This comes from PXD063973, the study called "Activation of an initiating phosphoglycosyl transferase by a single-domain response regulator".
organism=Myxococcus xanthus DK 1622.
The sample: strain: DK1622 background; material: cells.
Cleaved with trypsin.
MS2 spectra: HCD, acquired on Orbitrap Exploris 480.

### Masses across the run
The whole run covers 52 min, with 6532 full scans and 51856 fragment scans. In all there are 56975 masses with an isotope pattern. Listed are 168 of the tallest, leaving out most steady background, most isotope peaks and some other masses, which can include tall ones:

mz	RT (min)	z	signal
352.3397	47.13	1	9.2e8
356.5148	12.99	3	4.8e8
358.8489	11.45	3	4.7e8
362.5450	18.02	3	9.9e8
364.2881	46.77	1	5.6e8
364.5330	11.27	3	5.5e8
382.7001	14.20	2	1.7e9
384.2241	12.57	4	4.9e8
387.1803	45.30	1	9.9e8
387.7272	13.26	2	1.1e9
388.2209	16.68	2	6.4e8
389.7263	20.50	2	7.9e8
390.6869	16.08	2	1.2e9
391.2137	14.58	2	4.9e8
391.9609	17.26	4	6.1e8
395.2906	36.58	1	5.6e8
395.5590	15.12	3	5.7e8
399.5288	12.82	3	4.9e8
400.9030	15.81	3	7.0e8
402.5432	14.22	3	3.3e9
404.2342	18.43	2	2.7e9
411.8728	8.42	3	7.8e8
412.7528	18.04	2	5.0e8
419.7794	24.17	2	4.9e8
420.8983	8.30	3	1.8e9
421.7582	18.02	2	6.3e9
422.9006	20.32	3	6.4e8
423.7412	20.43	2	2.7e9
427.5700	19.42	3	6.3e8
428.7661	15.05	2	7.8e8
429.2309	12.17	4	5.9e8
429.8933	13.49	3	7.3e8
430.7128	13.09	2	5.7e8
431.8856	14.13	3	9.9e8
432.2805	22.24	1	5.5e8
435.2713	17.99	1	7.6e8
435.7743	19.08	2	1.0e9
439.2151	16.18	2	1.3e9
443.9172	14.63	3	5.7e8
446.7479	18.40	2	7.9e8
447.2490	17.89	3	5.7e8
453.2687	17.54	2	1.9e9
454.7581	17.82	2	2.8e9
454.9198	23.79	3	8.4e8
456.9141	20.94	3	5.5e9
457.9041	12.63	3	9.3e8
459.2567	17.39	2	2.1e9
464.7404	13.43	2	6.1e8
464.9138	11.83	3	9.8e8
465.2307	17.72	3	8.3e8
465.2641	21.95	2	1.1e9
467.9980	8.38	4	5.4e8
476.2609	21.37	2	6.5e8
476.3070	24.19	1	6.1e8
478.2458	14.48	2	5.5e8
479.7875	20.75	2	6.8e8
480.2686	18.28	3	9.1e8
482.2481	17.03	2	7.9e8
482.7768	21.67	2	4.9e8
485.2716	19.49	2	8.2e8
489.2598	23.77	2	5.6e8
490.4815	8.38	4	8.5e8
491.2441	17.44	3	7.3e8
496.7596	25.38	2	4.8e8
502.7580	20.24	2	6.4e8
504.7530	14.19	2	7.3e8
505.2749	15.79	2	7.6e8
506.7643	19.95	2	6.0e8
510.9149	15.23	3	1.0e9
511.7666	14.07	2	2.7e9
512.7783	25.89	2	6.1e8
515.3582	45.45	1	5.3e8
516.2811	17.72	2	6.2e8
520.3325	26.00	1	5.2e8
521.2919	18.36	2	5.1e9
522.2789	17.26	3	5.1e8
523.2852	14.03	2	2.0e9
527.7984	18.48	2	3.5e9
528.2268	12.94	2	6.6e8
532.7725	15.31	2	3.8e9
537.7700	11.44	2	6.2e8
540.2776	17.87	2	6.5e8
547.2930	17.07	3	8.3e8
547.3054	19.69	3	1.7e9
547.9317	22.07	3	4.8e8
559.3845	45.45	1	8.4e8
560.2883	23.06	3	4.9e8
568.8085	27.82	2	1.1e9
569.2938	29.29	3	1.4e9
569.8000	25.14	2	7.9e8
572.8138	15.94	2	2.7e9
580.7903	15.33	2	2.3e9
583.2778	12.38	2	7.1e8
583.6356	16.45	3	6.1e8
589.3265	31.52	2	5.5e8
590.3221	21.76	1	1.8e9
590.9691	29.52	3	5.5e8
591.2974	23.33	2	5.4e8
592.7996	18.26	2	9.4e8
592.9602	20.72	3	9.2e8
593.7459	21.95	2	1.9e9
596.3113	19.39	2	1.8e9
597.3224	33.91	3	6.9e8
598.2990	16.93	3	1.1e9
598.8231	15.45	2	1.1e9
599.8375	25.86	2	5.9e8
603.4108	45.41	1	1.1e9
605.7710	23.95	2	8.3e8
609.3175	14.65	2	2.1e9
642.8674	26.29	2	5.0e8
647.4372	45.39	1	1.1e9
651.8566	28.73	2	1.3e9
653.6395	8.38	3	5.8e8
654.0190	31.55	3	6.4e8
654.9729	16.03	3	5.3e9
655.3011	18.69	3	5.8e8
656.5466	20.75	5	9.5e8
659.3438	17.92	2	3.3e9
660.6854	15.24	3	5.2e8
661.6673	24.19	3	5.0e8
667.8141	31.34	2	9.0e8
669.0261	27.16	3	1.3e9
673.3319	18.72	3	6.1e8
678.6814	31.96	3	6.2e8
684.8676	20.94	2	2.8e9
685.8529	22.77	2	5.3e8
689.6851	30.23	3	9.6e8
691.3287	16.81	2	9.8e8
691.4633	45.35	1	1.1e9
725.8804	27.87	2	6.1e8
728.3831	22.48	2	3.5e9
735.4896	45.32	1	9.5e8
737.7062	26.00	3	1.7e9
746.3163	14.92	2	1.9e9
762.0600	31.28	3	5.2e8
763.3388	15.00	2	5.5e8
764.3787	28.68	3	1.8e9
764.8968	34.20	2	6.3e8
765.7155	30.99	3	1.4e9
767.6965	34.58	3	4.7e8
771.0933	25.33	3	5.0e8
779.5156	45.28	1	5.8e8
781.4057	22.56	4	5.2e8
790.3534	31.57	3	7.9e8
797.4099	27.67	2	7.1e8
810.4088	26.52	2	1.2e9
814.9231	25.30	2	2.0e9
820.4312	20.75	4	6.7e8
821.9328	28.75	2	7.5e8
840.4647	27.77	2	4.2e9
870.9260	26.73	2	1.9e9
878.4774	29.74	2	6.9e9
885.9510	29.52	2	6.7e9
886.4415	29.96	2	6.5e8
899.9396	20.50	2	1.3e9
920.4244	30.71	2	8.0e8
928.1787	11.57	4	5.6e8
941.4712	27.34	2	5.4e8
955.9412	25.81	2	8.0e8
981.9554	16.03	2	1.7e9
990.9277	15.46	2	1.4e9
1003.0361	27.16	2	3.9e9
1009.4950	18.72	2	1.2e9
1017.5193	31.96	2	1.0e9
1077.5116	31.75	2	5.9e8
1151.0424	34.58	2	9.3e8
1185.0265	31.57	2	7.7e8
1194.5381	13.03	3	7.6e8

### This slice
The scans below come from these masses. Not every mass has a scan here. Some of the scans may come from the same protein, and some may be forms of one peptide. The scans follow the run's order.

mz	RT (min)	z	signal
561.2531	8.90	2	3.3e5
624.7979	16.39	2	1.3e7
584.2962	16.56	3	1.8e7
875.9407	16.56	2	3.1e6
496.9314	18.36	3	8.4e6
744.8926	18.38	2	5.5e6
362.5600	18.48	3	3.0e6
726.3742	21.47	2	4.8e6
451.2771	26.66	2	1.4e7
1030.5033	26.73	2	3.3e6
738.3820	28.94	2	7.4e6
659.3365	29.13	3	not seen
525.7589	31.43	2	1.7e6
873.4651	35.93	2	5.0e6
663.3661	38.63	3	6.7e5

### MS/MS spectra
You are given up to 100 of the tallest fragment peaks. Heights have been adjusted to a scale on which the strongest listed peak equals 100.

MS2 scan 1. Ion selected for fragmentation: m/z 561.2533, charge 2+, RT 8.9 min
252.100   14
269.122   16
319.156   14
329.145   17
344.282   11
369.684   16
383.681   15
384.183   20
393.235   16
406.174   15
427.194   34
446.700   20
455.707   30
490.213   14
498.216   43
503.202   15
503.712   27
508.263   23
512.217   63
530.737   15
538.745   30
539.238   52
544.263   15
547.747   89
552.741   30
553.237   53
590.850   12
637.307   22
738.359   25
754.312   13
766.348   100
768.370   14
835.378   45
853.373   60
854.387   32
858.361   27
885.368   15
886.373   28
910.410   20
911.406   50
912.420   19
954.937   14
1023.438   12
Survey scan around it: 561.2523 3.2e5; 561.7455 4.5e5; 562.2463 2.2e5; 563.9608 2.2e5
Hits: not identified

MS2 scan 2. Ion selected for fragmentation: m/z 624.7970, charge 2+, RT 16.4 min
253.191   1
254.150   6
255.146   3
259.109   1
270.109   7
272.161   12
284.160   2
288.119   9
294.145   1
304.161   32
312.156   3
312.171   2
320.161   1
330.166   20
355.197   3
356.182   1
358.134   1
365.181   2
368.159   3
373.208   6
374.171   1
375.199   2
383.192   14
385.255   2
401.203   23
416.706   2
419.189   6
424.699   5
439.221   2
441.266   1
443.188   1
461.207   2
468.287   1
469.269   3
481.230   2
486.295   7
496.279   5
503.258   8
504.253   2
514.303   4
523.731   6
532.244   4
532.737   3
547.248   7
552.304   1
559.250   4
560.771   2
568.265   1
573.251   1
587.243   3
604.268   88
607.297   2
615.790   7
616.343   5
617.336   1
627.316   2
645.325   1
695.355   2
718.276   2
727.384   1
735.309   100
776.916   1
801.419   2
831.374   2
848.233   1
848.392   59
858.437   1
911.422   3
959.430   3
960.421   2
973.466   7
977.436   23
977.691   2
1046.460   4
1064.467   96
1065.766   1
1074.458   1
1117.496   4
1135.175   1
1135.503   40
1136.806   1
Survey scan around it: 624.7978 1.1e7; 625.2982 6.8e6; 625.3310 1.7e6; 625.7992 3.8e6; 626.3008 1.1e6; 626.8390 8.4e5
Hits:
1. IASELMGQDER | very high
Source protein: DNA-binding regulatory protein (MXAN_1709, Q1DBL3)
Ions assigned:
254.150 b3-H2O
270.109 internal ASE-H2O
272.161 b3
288.119 internal ASE
304.161 y2
312.156 internal SEL-H2O
330.166 internal SEL
368.159 y6²⁺
373.208 a4
374.171 internal ELM
383.192 b4-H2O
401.203 b4
419.189 y3
424.699 y7²⁺
461.207 internal SELM
496.279 b5-H2O
523.731 y9-H2O²⁺
532.737 y9²⁺
547.248 y4
559.250 y10-H2O²⁺
587.243 y5-NH3
604.268 y5
615.790 p-H2O²⁺
617.336 a6
627.316 b6-H2O
645.325 b6
718.276 y6-NH3
735.309 y6
831.374 y7-NH3
848.392 y7
959.430 y8-H2O
977.436 y8
1046.460 y9-H2O
1064.467 y9
1117.496 y10-H2O
1135.503 y10

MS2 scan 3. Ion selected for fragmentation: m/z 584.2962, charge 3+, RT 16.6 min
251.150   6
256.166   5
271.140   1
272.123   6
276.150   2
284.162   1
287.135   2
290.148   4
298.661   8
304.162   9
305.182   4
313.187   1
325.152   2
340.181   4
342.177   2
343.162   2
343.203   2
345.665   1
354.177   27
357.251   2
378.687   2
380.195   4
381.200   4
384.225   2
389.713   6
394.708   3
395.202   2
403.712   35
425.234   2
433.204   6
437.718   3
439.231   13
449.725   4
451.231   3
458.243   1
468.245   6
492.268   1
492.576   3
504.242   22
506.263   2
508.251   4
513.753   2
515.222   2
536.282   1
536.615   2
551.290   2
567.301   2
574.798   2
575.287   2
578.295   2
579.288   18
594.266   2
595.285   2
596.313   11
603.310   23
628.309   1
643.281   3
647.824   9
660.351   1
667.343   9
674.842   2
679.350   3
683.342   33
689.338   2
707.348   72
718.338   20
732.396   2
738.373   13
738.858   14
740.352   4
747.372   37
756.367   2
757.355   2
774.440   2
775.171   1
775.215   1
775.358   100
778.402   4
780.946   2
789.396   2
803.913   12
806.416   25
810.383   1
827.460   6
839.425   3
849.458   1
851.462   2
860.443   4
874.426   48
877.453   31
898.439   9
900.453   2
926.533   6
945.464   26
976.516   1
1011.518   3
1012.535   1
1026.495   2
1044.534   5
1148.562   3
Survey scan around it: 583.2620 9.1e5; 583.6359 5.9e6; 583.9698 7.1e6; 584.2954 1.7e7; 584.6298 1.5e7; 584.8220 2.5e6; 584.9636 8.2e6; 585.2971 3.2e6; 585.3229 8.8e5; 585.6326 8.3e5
Hits:
1. LHEAGAQVAVGDVAEER | very high
Source protein: Oxidoreductase, short chain dehydrogenase/reductase family (MXAN_0211, Q1DFT0)
Ions assigned:
251.150 b2
272.123 internal VGD
287.135 y2-NH3
290.148 b6²⁺
304.162 y2
343.162 internal AVGD
345.665 b7-NH3²⁺
354.177 b7²⁺
380.195 b3
394.708 b8-H2O²⁺
395.202 b8-NH3²⁺
403.712 b8²⁺
433.204 y3
437.718 y8²⁺
439.231 b9²⁺
451.231 b4
504.242 y4
508.251 b5
551.290 a6
578.295 p-H2O³⁺
579.288 b6
603.310 y5
679.350 a7
689.338 b7-H2O
707.348 b7
718.338 y6
757.355 y7-H2O
775.358 y7
789.396 b8-NH3
806.416 b8
849.458 a9
874.426 y8
877.453 b9
945.464 y9
976.516 b10
1044.534 y10
1148.562 b12
Looks chimeric with: AAIQAGRDDLAAQYASK/3 at m/z 583.64, with b3 256.166, y3 305.182, b4 384.225, y4 468.245, y6 667.343, y7 738.373, y8 851.462, b9 898.439, b10 1011.518

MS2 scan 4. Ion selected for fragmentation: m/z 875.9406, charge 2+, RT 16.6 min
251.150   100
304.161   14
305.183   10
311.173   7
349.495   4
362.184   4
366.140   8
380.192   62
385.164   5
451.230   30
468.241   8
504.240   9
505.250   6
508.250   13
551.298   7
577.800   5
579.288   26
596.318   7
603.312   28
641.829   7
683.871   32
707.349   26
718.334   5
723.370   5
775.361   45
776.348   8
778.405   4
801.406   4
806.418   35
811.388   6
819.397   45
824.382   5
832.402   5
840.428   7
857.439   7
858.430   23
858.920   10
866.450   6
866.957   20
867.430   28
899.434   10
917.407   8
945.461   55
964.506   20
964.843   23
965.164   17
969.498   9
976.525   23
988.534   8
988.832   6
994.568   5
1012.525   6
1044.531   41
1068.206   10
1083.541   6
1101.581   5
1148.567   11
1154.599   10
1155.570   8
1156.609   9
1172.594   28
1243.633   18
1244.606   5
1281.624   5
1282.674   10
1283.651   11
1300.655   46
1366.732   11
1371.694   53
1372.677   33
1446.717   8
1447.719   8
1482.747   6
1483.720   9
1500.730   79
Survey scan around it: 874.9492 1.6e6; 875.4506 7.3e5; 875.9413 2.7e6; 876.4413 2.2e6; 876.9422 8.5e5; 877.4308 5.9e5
Same neutral mass as scan 3, in a different charge state and at about the same time. The peaks in common include that scan's b12, y2, y4, y5, y6, y7, y9 and y10.
Hits:
1. LHEAGAQVAVGDVAEER | very high
Source protein: Oxidoreductase, short chain dehydrogenase/reductase family (MXAN_0211, Q1DFT0)
Ions assigned:
251.150 b2
304.161 y2
362.184 b3-H2O
380.192 b3
451.230 b4
504.240 y4
508.250 b5
551.298 a6
577.800 y11-H2O²⁺
579.288 b6
603.312 y5
641.829 y13-H2O²⁺
707.349 b7
718.334 y6
775.361 y7
806.418 b8
819.397 y16²⁺
867.430 p-NH3²⁺
945.461 y9
976.525 b10
1044.531 y10
1148.567 b12
1155.570 y11-NH3
1172.594 y11
1243.633 y12
1300.655 y13
1371.694 y14
1447.719 b15
1483.720 y15-NH3
1500.730 y15

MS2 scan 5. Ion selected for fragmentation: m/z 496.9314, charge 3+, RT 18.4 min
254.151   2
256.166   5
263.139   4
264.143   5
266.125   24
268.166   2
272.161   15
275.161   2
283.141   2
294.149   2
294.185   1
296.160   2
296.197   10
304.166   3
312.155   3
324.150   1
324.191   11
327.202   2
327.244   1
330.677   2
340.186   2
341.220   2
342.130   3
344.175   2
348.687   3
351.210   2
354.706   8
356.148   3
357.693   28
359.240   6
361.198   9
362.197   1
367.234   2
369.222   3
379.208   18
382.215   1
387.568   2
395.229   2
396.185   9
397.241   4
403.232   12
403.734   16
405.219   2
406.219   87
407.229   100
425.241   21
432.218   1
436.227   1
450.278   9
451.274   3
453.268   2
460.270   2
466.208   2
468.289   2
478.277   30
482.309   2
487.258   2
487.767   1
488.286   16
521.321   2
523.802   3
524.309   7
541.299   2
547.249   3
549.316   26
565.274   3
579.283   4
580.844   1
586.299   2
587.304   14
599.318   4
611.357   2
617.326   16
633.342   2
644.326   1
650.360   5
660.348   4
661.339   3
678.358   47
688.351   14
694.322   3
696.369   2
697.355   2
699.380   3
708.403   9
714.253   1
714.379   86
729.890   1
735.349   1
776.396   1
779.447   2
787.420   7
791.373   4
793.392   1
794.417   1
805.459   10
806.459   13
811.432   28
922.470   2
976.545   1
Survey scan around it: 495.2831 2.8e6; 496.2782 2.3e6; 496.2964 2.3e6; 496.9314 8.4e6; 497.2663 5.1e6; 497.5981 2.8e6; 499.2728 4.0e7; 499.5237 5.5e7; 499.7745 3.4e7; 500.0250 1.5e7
Hits:
1. HQLVAEPPEELAR | very high
Source protein: DNA-binding regulatory protein (MXAN_1709, Q1DBL3)
Ions assigned:
266.125 b2
275.161 b5²⁺
330.677 b6-H2O²⁺
341.220 internal QLV
348.687 y6-H2O²⁺
356.148 internal PEE
357.693 y6²⁺
359.240 y3
361.198 b3-H2O
379.208 b3
406.219 y7²⁺
460.270 b4-H2O
478.277 b4
488.286 y4
521.321 a5
549.316 b5
599.318 y5-H2O
617.326 y5
650.360 a6
660.348 b6-H2O
678.358 b6
696.369 y6-H2O
697.355 y6-NH3
714.379 y6
811.432 y7
922.470 y8-H2O

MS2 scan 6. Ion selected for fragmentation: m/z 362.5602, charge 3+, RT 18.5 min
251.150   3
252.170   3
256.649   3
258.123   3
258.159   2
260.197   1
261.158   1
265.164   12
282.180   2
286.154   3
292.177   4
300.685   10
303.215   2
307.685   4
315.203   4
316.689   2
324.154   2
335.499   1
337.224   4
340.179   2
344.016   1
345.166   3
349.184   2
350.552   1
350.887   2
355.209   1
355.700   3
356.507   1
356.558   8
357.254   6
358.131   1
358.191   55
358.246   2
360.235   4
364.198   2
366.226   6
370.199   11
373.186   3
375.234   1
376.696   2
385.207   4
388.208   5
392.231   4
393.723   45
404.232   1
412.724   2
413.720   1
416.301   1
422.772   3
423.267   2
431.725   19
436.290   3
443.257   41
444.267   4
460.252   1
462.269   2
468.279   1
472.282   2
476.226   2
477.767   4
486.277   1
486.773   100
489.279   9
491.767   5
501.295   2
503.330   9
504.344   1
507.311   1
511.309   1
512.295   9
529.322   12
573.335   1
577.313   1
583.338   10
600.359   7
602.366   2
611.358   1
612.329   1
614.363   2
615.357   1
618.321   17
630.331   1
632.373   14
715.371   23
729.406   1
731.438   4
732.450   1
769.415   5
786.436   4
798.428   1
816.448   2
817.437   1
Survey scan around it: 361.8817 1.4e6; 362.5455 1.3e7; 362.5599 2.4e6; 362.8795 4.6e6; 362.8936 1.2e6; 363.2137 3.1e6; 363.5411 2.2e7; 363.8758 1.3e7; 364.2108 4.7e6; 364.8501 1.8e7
Hits:
1. QLLVESLRK | high
Source protein: DNA-binding regulatory protein (MXAN_1709, Q1DBL3)
Ions assigned:
252.170 y4²⁺
282.180 y7³⁺
303.215 y2
307.685 y5-H2O²⁺
316.689 y5²⁺
337.224 b3-H2O
356.558 p-H2O³⁺
366.226 y6²⁺
416.301 y3
422.772 y7²⁺
436.290 b4-H2O
503.330 y4
583.338 b5
614.363 y5-H2O
615.357 y5-NH3
632.373 y5
731.438 y6

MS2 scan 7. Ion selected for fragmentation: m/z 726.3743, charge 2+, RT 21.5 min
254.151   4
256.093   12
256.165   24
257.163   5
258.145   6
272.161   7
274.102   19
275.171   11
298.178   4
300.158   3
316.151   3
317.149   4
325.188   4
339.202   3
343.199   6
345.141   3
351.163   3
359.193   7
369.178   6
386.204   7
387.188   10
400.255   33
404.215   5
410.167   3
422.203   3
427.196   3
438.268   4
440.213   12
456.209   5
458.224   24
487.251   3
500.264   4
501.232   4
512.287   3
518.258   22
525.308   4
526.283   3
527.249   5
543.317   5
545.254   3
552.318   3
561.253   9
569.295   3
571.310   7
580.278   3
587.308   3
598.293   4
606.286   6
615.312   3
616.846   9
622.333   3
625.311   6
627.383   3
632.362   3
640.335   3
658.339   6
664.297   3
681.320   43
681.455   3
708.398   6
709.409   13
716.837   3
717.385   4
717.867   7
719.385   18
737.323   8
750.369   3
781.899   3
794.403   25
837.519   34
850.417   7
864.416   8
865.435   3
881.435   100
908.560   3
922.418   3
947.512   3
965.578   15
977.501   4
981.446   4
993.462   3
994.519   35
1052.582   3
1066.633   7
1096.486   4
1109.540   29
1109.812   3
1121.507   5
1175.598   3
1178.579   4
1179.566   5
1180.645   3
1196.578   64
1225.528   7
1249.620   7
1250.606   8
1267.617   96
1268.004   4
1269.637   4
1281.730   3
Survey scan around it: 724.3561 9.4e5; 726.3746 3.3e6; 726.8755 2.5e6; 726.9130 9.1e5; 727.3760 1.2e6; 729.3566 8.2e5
Hits:
1. AIASDISLYNEQK | very high
Source protein: Uncharacterized protein (MXAN_3350, Q1D725)
Ions assigned:
254.151 internal IAS-H2O
256.093 internal ASD-H2O
256.165 b3
257.163 y2-H2O
258.145 y2-NH3
272.161 internal IAS
274.102 internal ASD
275.171 y2
316.151 internal SDI
325.188 b4-H2O
343.199 b4
386.204 y3-H2O
387.188 y3-NH3
404.215 y3
440.213 b5-H2O
458.224 b5
501.232 y4-NH3
518.258 y4
543.317 a6
571.310 b6
625.311 y11-H2O²⁺
640.335 b7-H2O
658.339 b7
664.297 y5-NH3
681.320 y5
794.403 y6
864.416 y7-NH3
881.435 y7
977.501 y8-NH3
994.519 y8
1109.540 y9
1196.578 y10
1267.617 y11

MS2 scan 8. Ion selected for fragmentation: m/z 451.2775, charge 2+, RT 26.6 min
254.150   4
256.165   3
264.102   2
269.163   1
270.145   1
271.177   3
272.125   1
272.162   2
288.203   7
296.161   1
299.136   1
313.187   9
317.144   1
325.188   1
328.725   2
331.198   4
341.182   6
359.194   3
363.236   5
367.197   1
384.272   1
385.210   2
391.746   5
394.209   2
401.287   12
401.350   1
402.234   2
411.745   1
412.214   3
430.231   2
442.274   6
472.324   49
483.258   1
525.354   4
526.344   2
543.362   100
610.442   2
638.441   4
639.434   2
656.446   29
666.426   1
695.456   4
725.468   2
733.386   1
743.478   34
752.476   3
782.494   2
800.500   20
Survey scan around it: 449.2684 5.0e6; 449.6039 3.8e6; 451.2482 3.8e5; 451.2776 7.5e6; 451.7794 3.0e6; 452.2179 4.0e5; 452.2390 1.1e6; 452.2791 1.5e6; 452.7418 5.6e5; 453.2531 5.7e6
Hits:
1. TGSLAALLR | very high
Source protein: DNA-binding regulatory protein (MXAN_1709, Q1DBL3)
Ions assigned:
254.150 internal SLA-H2O
256.165 internal LAA
271.177 y2-NH3
272.162 internal SLA
288.203 y2
328.725 y6²⁺
331.198 a4
341.182 b4-H2O
359.194 b4
363.236 y7-H2O²⁺
391.746 y8-H2O²⁺
401.287 y3
402.234 a5
430.231 b5
442.274 p-H2O²⁺
472.324 y4
483.258 b6-H2O
543.362 y5
656.446 y6
725.468 y7-H2O
743.478 y7
782.494 y8-H2O
800.500 y8

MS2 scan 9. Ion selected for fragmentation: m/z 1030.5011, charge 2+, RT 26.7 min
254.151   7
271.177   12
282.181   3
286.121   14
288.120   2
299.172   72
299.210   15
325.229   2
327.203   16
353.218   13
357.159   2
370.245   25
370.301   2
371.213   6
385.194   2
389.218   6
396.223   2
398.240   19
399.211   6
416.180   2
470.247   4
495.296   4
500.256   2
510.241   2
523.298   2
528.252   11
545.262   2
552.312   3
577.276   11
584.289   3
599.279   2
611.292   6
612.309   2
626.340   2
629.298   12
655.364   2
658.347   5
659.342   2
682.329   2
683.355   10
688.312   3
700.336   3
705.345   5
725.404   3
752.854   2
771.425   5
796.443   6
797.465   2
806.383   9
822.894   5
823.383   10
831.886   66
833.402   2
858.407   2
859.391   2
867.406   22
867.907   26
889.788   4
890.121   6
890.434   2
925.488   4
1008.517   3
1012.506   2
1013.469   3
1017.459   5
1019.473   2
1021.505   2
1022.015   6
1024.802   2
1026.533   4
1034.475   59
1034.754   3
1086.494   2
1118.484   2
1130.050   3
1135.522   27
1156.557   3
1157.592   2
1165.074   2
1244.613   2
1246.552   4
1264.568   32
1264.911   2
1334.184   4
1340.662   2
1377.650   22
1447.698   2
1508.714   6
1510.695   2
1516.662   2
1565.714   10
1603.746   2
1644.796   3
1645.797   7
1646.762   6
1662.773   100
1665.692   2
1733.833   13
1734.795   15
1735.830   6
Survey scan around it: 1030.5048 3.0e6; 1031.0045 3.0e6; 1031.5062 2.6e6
Hits:
1. VGAVAPGMIETPMTQGMNQK | very high
Source protein: Oxidoreductase, short chain dehydrogenase/reductase family (MXAN_0211, Q1DFT0)
Ions assigned:
286.121 internal PGM
299.172 internal GAVA
299.210 a4
327.203 b4
357.159 internal APGM
370.245 a5
389.218 y3
398.240 b5
495.296 b6
528.252 internal PGMIE
552.312 b7
577.276 y5
629.298 internal PGMIET
655.364 a8
683.355 b8
688.312 y6-NH3
705.345 y6
796.443 b9
806.383 y7
822.894 y15-H2O²⁺
823.383 y15-NH3²⁺
831.886 y15²⁺
858.407 y16-H2O²⁺
867.406 y16²⁺
867.907 y16²⁺ 13C
925.488 b10
1008.517 b11-H2O
1017.459 y9-NH3
1021.505 p-H2O²⁺
1022.015 p-H2O²⁺ 13C
1026.533 b11
1034.475 y9
1118.484 y10-NH3
1135.522 y10
1246.552 y11-H2O
1264.568 y11
1377.650 y12
1508.714 y13
1565.714 y14
1662.773 y15

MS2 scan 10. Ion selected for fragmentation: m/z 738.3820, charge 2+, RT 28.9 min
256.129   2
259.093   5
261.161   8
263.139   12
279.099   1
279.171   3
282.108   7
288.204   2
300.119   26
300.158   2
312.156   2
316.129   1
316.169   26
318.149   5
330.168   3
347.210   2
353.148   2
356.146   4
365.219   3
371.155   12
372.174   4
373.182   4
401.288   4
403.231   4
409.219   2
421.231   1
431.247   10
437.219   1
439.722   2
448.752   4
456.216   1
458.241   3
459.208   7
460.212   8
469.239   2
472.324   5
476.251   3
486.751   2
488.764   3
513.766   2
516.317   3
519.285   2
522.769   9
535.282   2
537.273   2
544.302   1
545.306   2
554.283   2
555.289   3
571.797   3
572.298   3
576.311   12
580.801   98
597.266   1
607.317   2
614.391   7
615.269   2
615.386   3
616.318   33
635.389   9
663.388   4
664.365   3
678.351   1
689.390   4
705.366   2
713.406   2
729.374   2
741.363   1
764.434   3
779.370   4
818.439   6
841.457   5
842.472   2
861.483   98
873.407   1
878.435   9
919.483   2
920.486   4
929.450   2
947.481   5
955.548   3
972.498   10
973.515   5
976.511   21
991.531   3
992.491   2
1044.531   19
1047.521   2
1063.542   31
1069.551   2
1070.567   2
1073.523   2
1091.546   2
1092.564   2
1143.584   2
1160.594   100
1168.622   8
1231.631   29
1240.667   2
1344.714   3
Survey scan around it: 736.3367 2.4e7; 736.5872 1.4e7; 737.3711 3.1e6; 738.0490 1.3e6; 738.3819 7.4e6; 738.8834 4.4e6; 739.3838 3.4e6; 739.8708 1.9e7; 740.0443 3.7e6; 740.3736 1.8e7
Hits:
1. MLAPSDPEYALLR | very high
Source protein: DNA-binding regulatory protein (MXAN_1709, Q1DBL3)
Ions assigned:
256.129 internal APS
282.108 internal PSD-H2O
288.204 y2
300.119 internal PSD
316.169 b3
371.155 internal APSD
401.288 y3
431.247 y7²⁺
472.324 y4
488.764 y8²⁺
571.797 y10-H2O²⁺
572.298 y10-H2O²⁺ 13C
580.801 y10²⁺
597.266 b6-H2O
607.317 y11-H2O²⁺
616.318 y11²⁺
635.389 y5
729.374 p-H2O²⁺
764.434 y6
861.483 y7
976.511 y8
1063.542 y9
1160.594 y10
1231.631 y11
1344.714 y12
Looks chimeric with: TFLITHQMPVPEELGSGTVR/3 at m/z 738.05, with y5 519.285, y6 576.311, y7 689.390, y8 818.439, b7 841.457, y9 947.481, b8 972.498, y10 1044.531, b9 1069.551, b10 1168.622

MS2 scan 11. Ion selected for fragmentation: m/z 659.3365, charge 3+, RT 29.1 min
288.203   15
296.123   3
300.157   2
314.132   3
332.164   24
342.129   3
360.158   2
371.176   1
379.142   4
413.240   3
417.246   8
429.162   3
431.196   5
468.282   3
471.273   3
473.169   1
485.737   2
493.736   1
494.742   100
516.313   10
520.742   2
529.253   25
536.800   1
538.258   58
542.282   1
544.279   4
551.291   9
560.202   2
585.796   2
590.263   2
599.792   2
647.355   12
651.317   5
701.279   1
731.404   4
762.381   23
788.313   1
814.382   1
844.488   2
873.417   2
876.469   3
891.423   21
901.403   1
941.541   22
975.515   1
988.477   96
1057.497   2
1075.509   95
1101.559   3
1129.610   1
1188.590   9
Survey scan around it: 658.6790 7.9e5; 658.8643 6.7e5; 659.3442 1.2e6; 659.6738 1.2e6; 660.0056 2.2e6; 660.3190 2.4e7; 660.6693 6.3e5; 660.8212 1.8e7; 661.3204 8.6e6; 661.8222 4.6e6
Hits: no confident match
Some peaks fit a peptide that may have been co-isolated: MLSPEDMVELR/2 at m/z 660.32, with y2 288.203, b3 332.164, y3 417.246, y4 516.313, y5 647.355, y6 762.381, y7 891.423, y8 988.477, y9 1075.509, y10 1188.590

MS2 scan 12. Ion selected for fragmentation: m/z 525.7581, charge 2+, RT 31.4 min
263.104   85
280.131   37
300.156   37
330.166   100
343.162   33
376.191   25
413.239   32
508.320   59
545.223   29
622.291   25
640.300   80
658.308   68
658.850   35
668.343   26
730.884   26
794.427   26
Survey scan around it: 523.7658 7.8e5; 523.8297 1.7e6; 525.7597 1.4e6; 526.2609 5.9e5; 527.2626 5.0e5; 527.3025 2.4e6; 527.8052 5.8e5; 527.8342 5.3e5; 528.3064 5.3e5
Hits:
1. TIDVDGGLNF | high
Source protein: Oxidoreductase, short chain dehydrogenase/reductase family (MXAN_0211, Q1DFT0)
Ions assigned:
263.104 y2-NH3
280.131 y2
330.166 b3
343.162 internal DGGL
376.191 y3-NH3
622.291 y6
640.300 b7-H2O
658.308 b7

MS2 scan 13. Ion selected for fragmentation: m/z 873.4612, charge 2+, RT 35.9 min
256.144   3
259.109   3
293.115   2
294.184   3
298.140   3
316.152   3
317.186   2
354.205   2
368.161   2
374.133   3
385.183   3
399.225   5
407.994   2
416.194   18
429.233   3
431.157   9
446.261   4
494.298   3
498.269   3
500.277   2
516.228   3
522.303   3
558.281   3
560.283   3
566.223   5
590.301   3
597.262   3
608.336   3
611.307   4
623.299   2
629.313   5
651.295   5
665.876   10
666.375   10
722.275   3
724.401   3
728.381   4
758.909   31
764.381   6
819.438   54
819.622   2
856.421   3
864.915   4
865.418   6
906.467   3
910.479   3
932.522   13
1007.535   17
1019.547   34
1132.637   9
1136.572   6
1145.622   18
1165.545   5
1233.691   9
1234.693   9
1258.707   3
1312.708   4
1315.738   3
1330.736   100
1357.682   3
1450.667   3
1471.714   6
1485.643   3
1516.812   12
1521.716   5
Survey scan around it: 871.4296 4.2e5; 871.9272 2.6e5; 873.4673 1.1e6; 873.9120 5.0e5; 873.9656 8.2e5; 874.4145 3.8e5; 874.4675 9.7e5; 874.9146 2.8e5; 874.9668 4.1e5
Hits:
1. TQWPTLSLPAETFVR | very high
Source protein: DNA-binding regulatory protein (MXAN_1709, Q1DBL3)
Ions assigned:
298.140 internal PAE
399.225 internal PTLS
416.194 b3
498.269 internal WPTL
522.303 y4
597.262 b5-NH3
608.336 y11-H2O²⁺
665.876 y12²⁺
666.375 y12²⁺ 13C
758.909 y13²⁺
819.438 y7
910.479 b8-NH3
932.522 y8
1007.535 b9-NH3
1019.547 y9
1132.637 y10
1233.691 y11
1234.693 y11 13C
1312.708 y12-H2O
1330.736 y12
1516.812 y13

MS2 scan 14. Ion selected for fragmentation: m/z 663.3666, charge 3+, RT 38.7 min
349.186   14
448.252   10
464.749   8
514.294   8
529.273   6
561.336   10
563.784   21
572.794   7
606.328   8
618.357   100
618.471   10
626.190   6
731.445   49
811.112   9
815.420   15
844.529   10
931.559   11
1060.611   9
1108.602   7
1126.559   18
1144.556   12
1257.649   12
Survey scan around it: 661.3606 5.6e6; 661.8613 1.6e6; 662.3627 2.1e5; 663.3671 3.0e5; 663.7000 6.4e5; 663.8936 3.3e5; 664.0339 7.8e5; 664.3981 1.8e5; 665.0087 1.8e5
Hits:
1. MKQDQLALESLLGLVSSR | very high
Source protein: DNA-binding regulatory protein (MXAN_1709, Q1DBL3)
Ions assigned:
349.186 y3
448.252 y4
464.749 b8²⁺
529.273 b9²⁺
561.336 y5
563.784 b10-H2O²⁺
572.794 b10²⁺
618.357 y6
731.445 y7
815.420 b7
844.529 y8
931.559 y9
1060.611 y10
1126.559 b10-H2O
1144.556 b10
1257.649 b11

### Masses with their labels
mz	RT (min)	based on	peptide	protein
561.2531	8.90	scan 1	not assigned	-
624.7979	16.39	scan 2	IASELMGQDER	DNA-binding regulatory protein (Q1DBL3)
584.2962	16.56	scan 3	LHEAGAQVAVGDVAEER	Oxidoreductase, short chain dehydrogenase/reductase family (Q1DFT0)
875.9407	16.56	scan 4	LHEAGAQVAVGDVAEER	Oxidoreductase, short chain dehydrogenase/reductase family (Q1DFT0)
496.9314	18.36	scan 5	HQLVAEPPEELAR	DNA-binding regulatory protein (Q1DBL3)
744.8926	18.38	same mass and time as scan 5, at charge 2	HQLVAEPPEELAR	DNA-binding regulatory protein (Q1DBL3)
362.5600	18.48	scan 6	QLLVESLRK	DNA-binding regulatory protein (Q1DBL3)
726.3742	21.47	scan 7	AIASDISLYNEQK	Uncharacterized protein (Q1D725)
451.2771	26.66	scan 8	TGSLAALLR	DNA-binding regulatory protein (Q1DBL3)
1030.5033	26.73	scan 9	VGAVAPGMIETPMTQGMNQK	Oxidoreductase, short chain dehydrogenase/reductase family (Q1DFT0)
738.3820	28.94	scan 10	MLAPSDPEYALLR	DNA-binding regulatory protein (Q1DBL3)
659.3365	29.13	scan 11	not assigned	-
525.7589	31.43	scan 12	TIDVDGGLNF	Oxidoreductase, short chain dehydrogenase/reductase family (Q1DFT0)
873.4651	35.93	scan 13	TQWPTLSLPAETFVR	DNA-binding regulatory protein (Q1DBL3)
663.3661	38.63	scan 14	MKQDQLALESLLGLVSSR	DNA-binding regulatory protein (Q1DBL3)

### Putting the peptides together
- Scans 2, 5, 6, 8, 10, 13 and 14: 7 peptides of DNA-binding regulatory protein (MXAN_1709, Q1DBL3). These scans cover residues 7-15, 45-59, 161-197, 202-210 and 270-287 of its 297 residues.
- Scans 3, 4, 9 and 12: 3 peptides of Oxidoreductase, short chain dehydrogenase/reductase family (MXAN_0211, Q1DFT0). These scans cover residues 25-41, 183-202 and 239-248 of its 248 residues.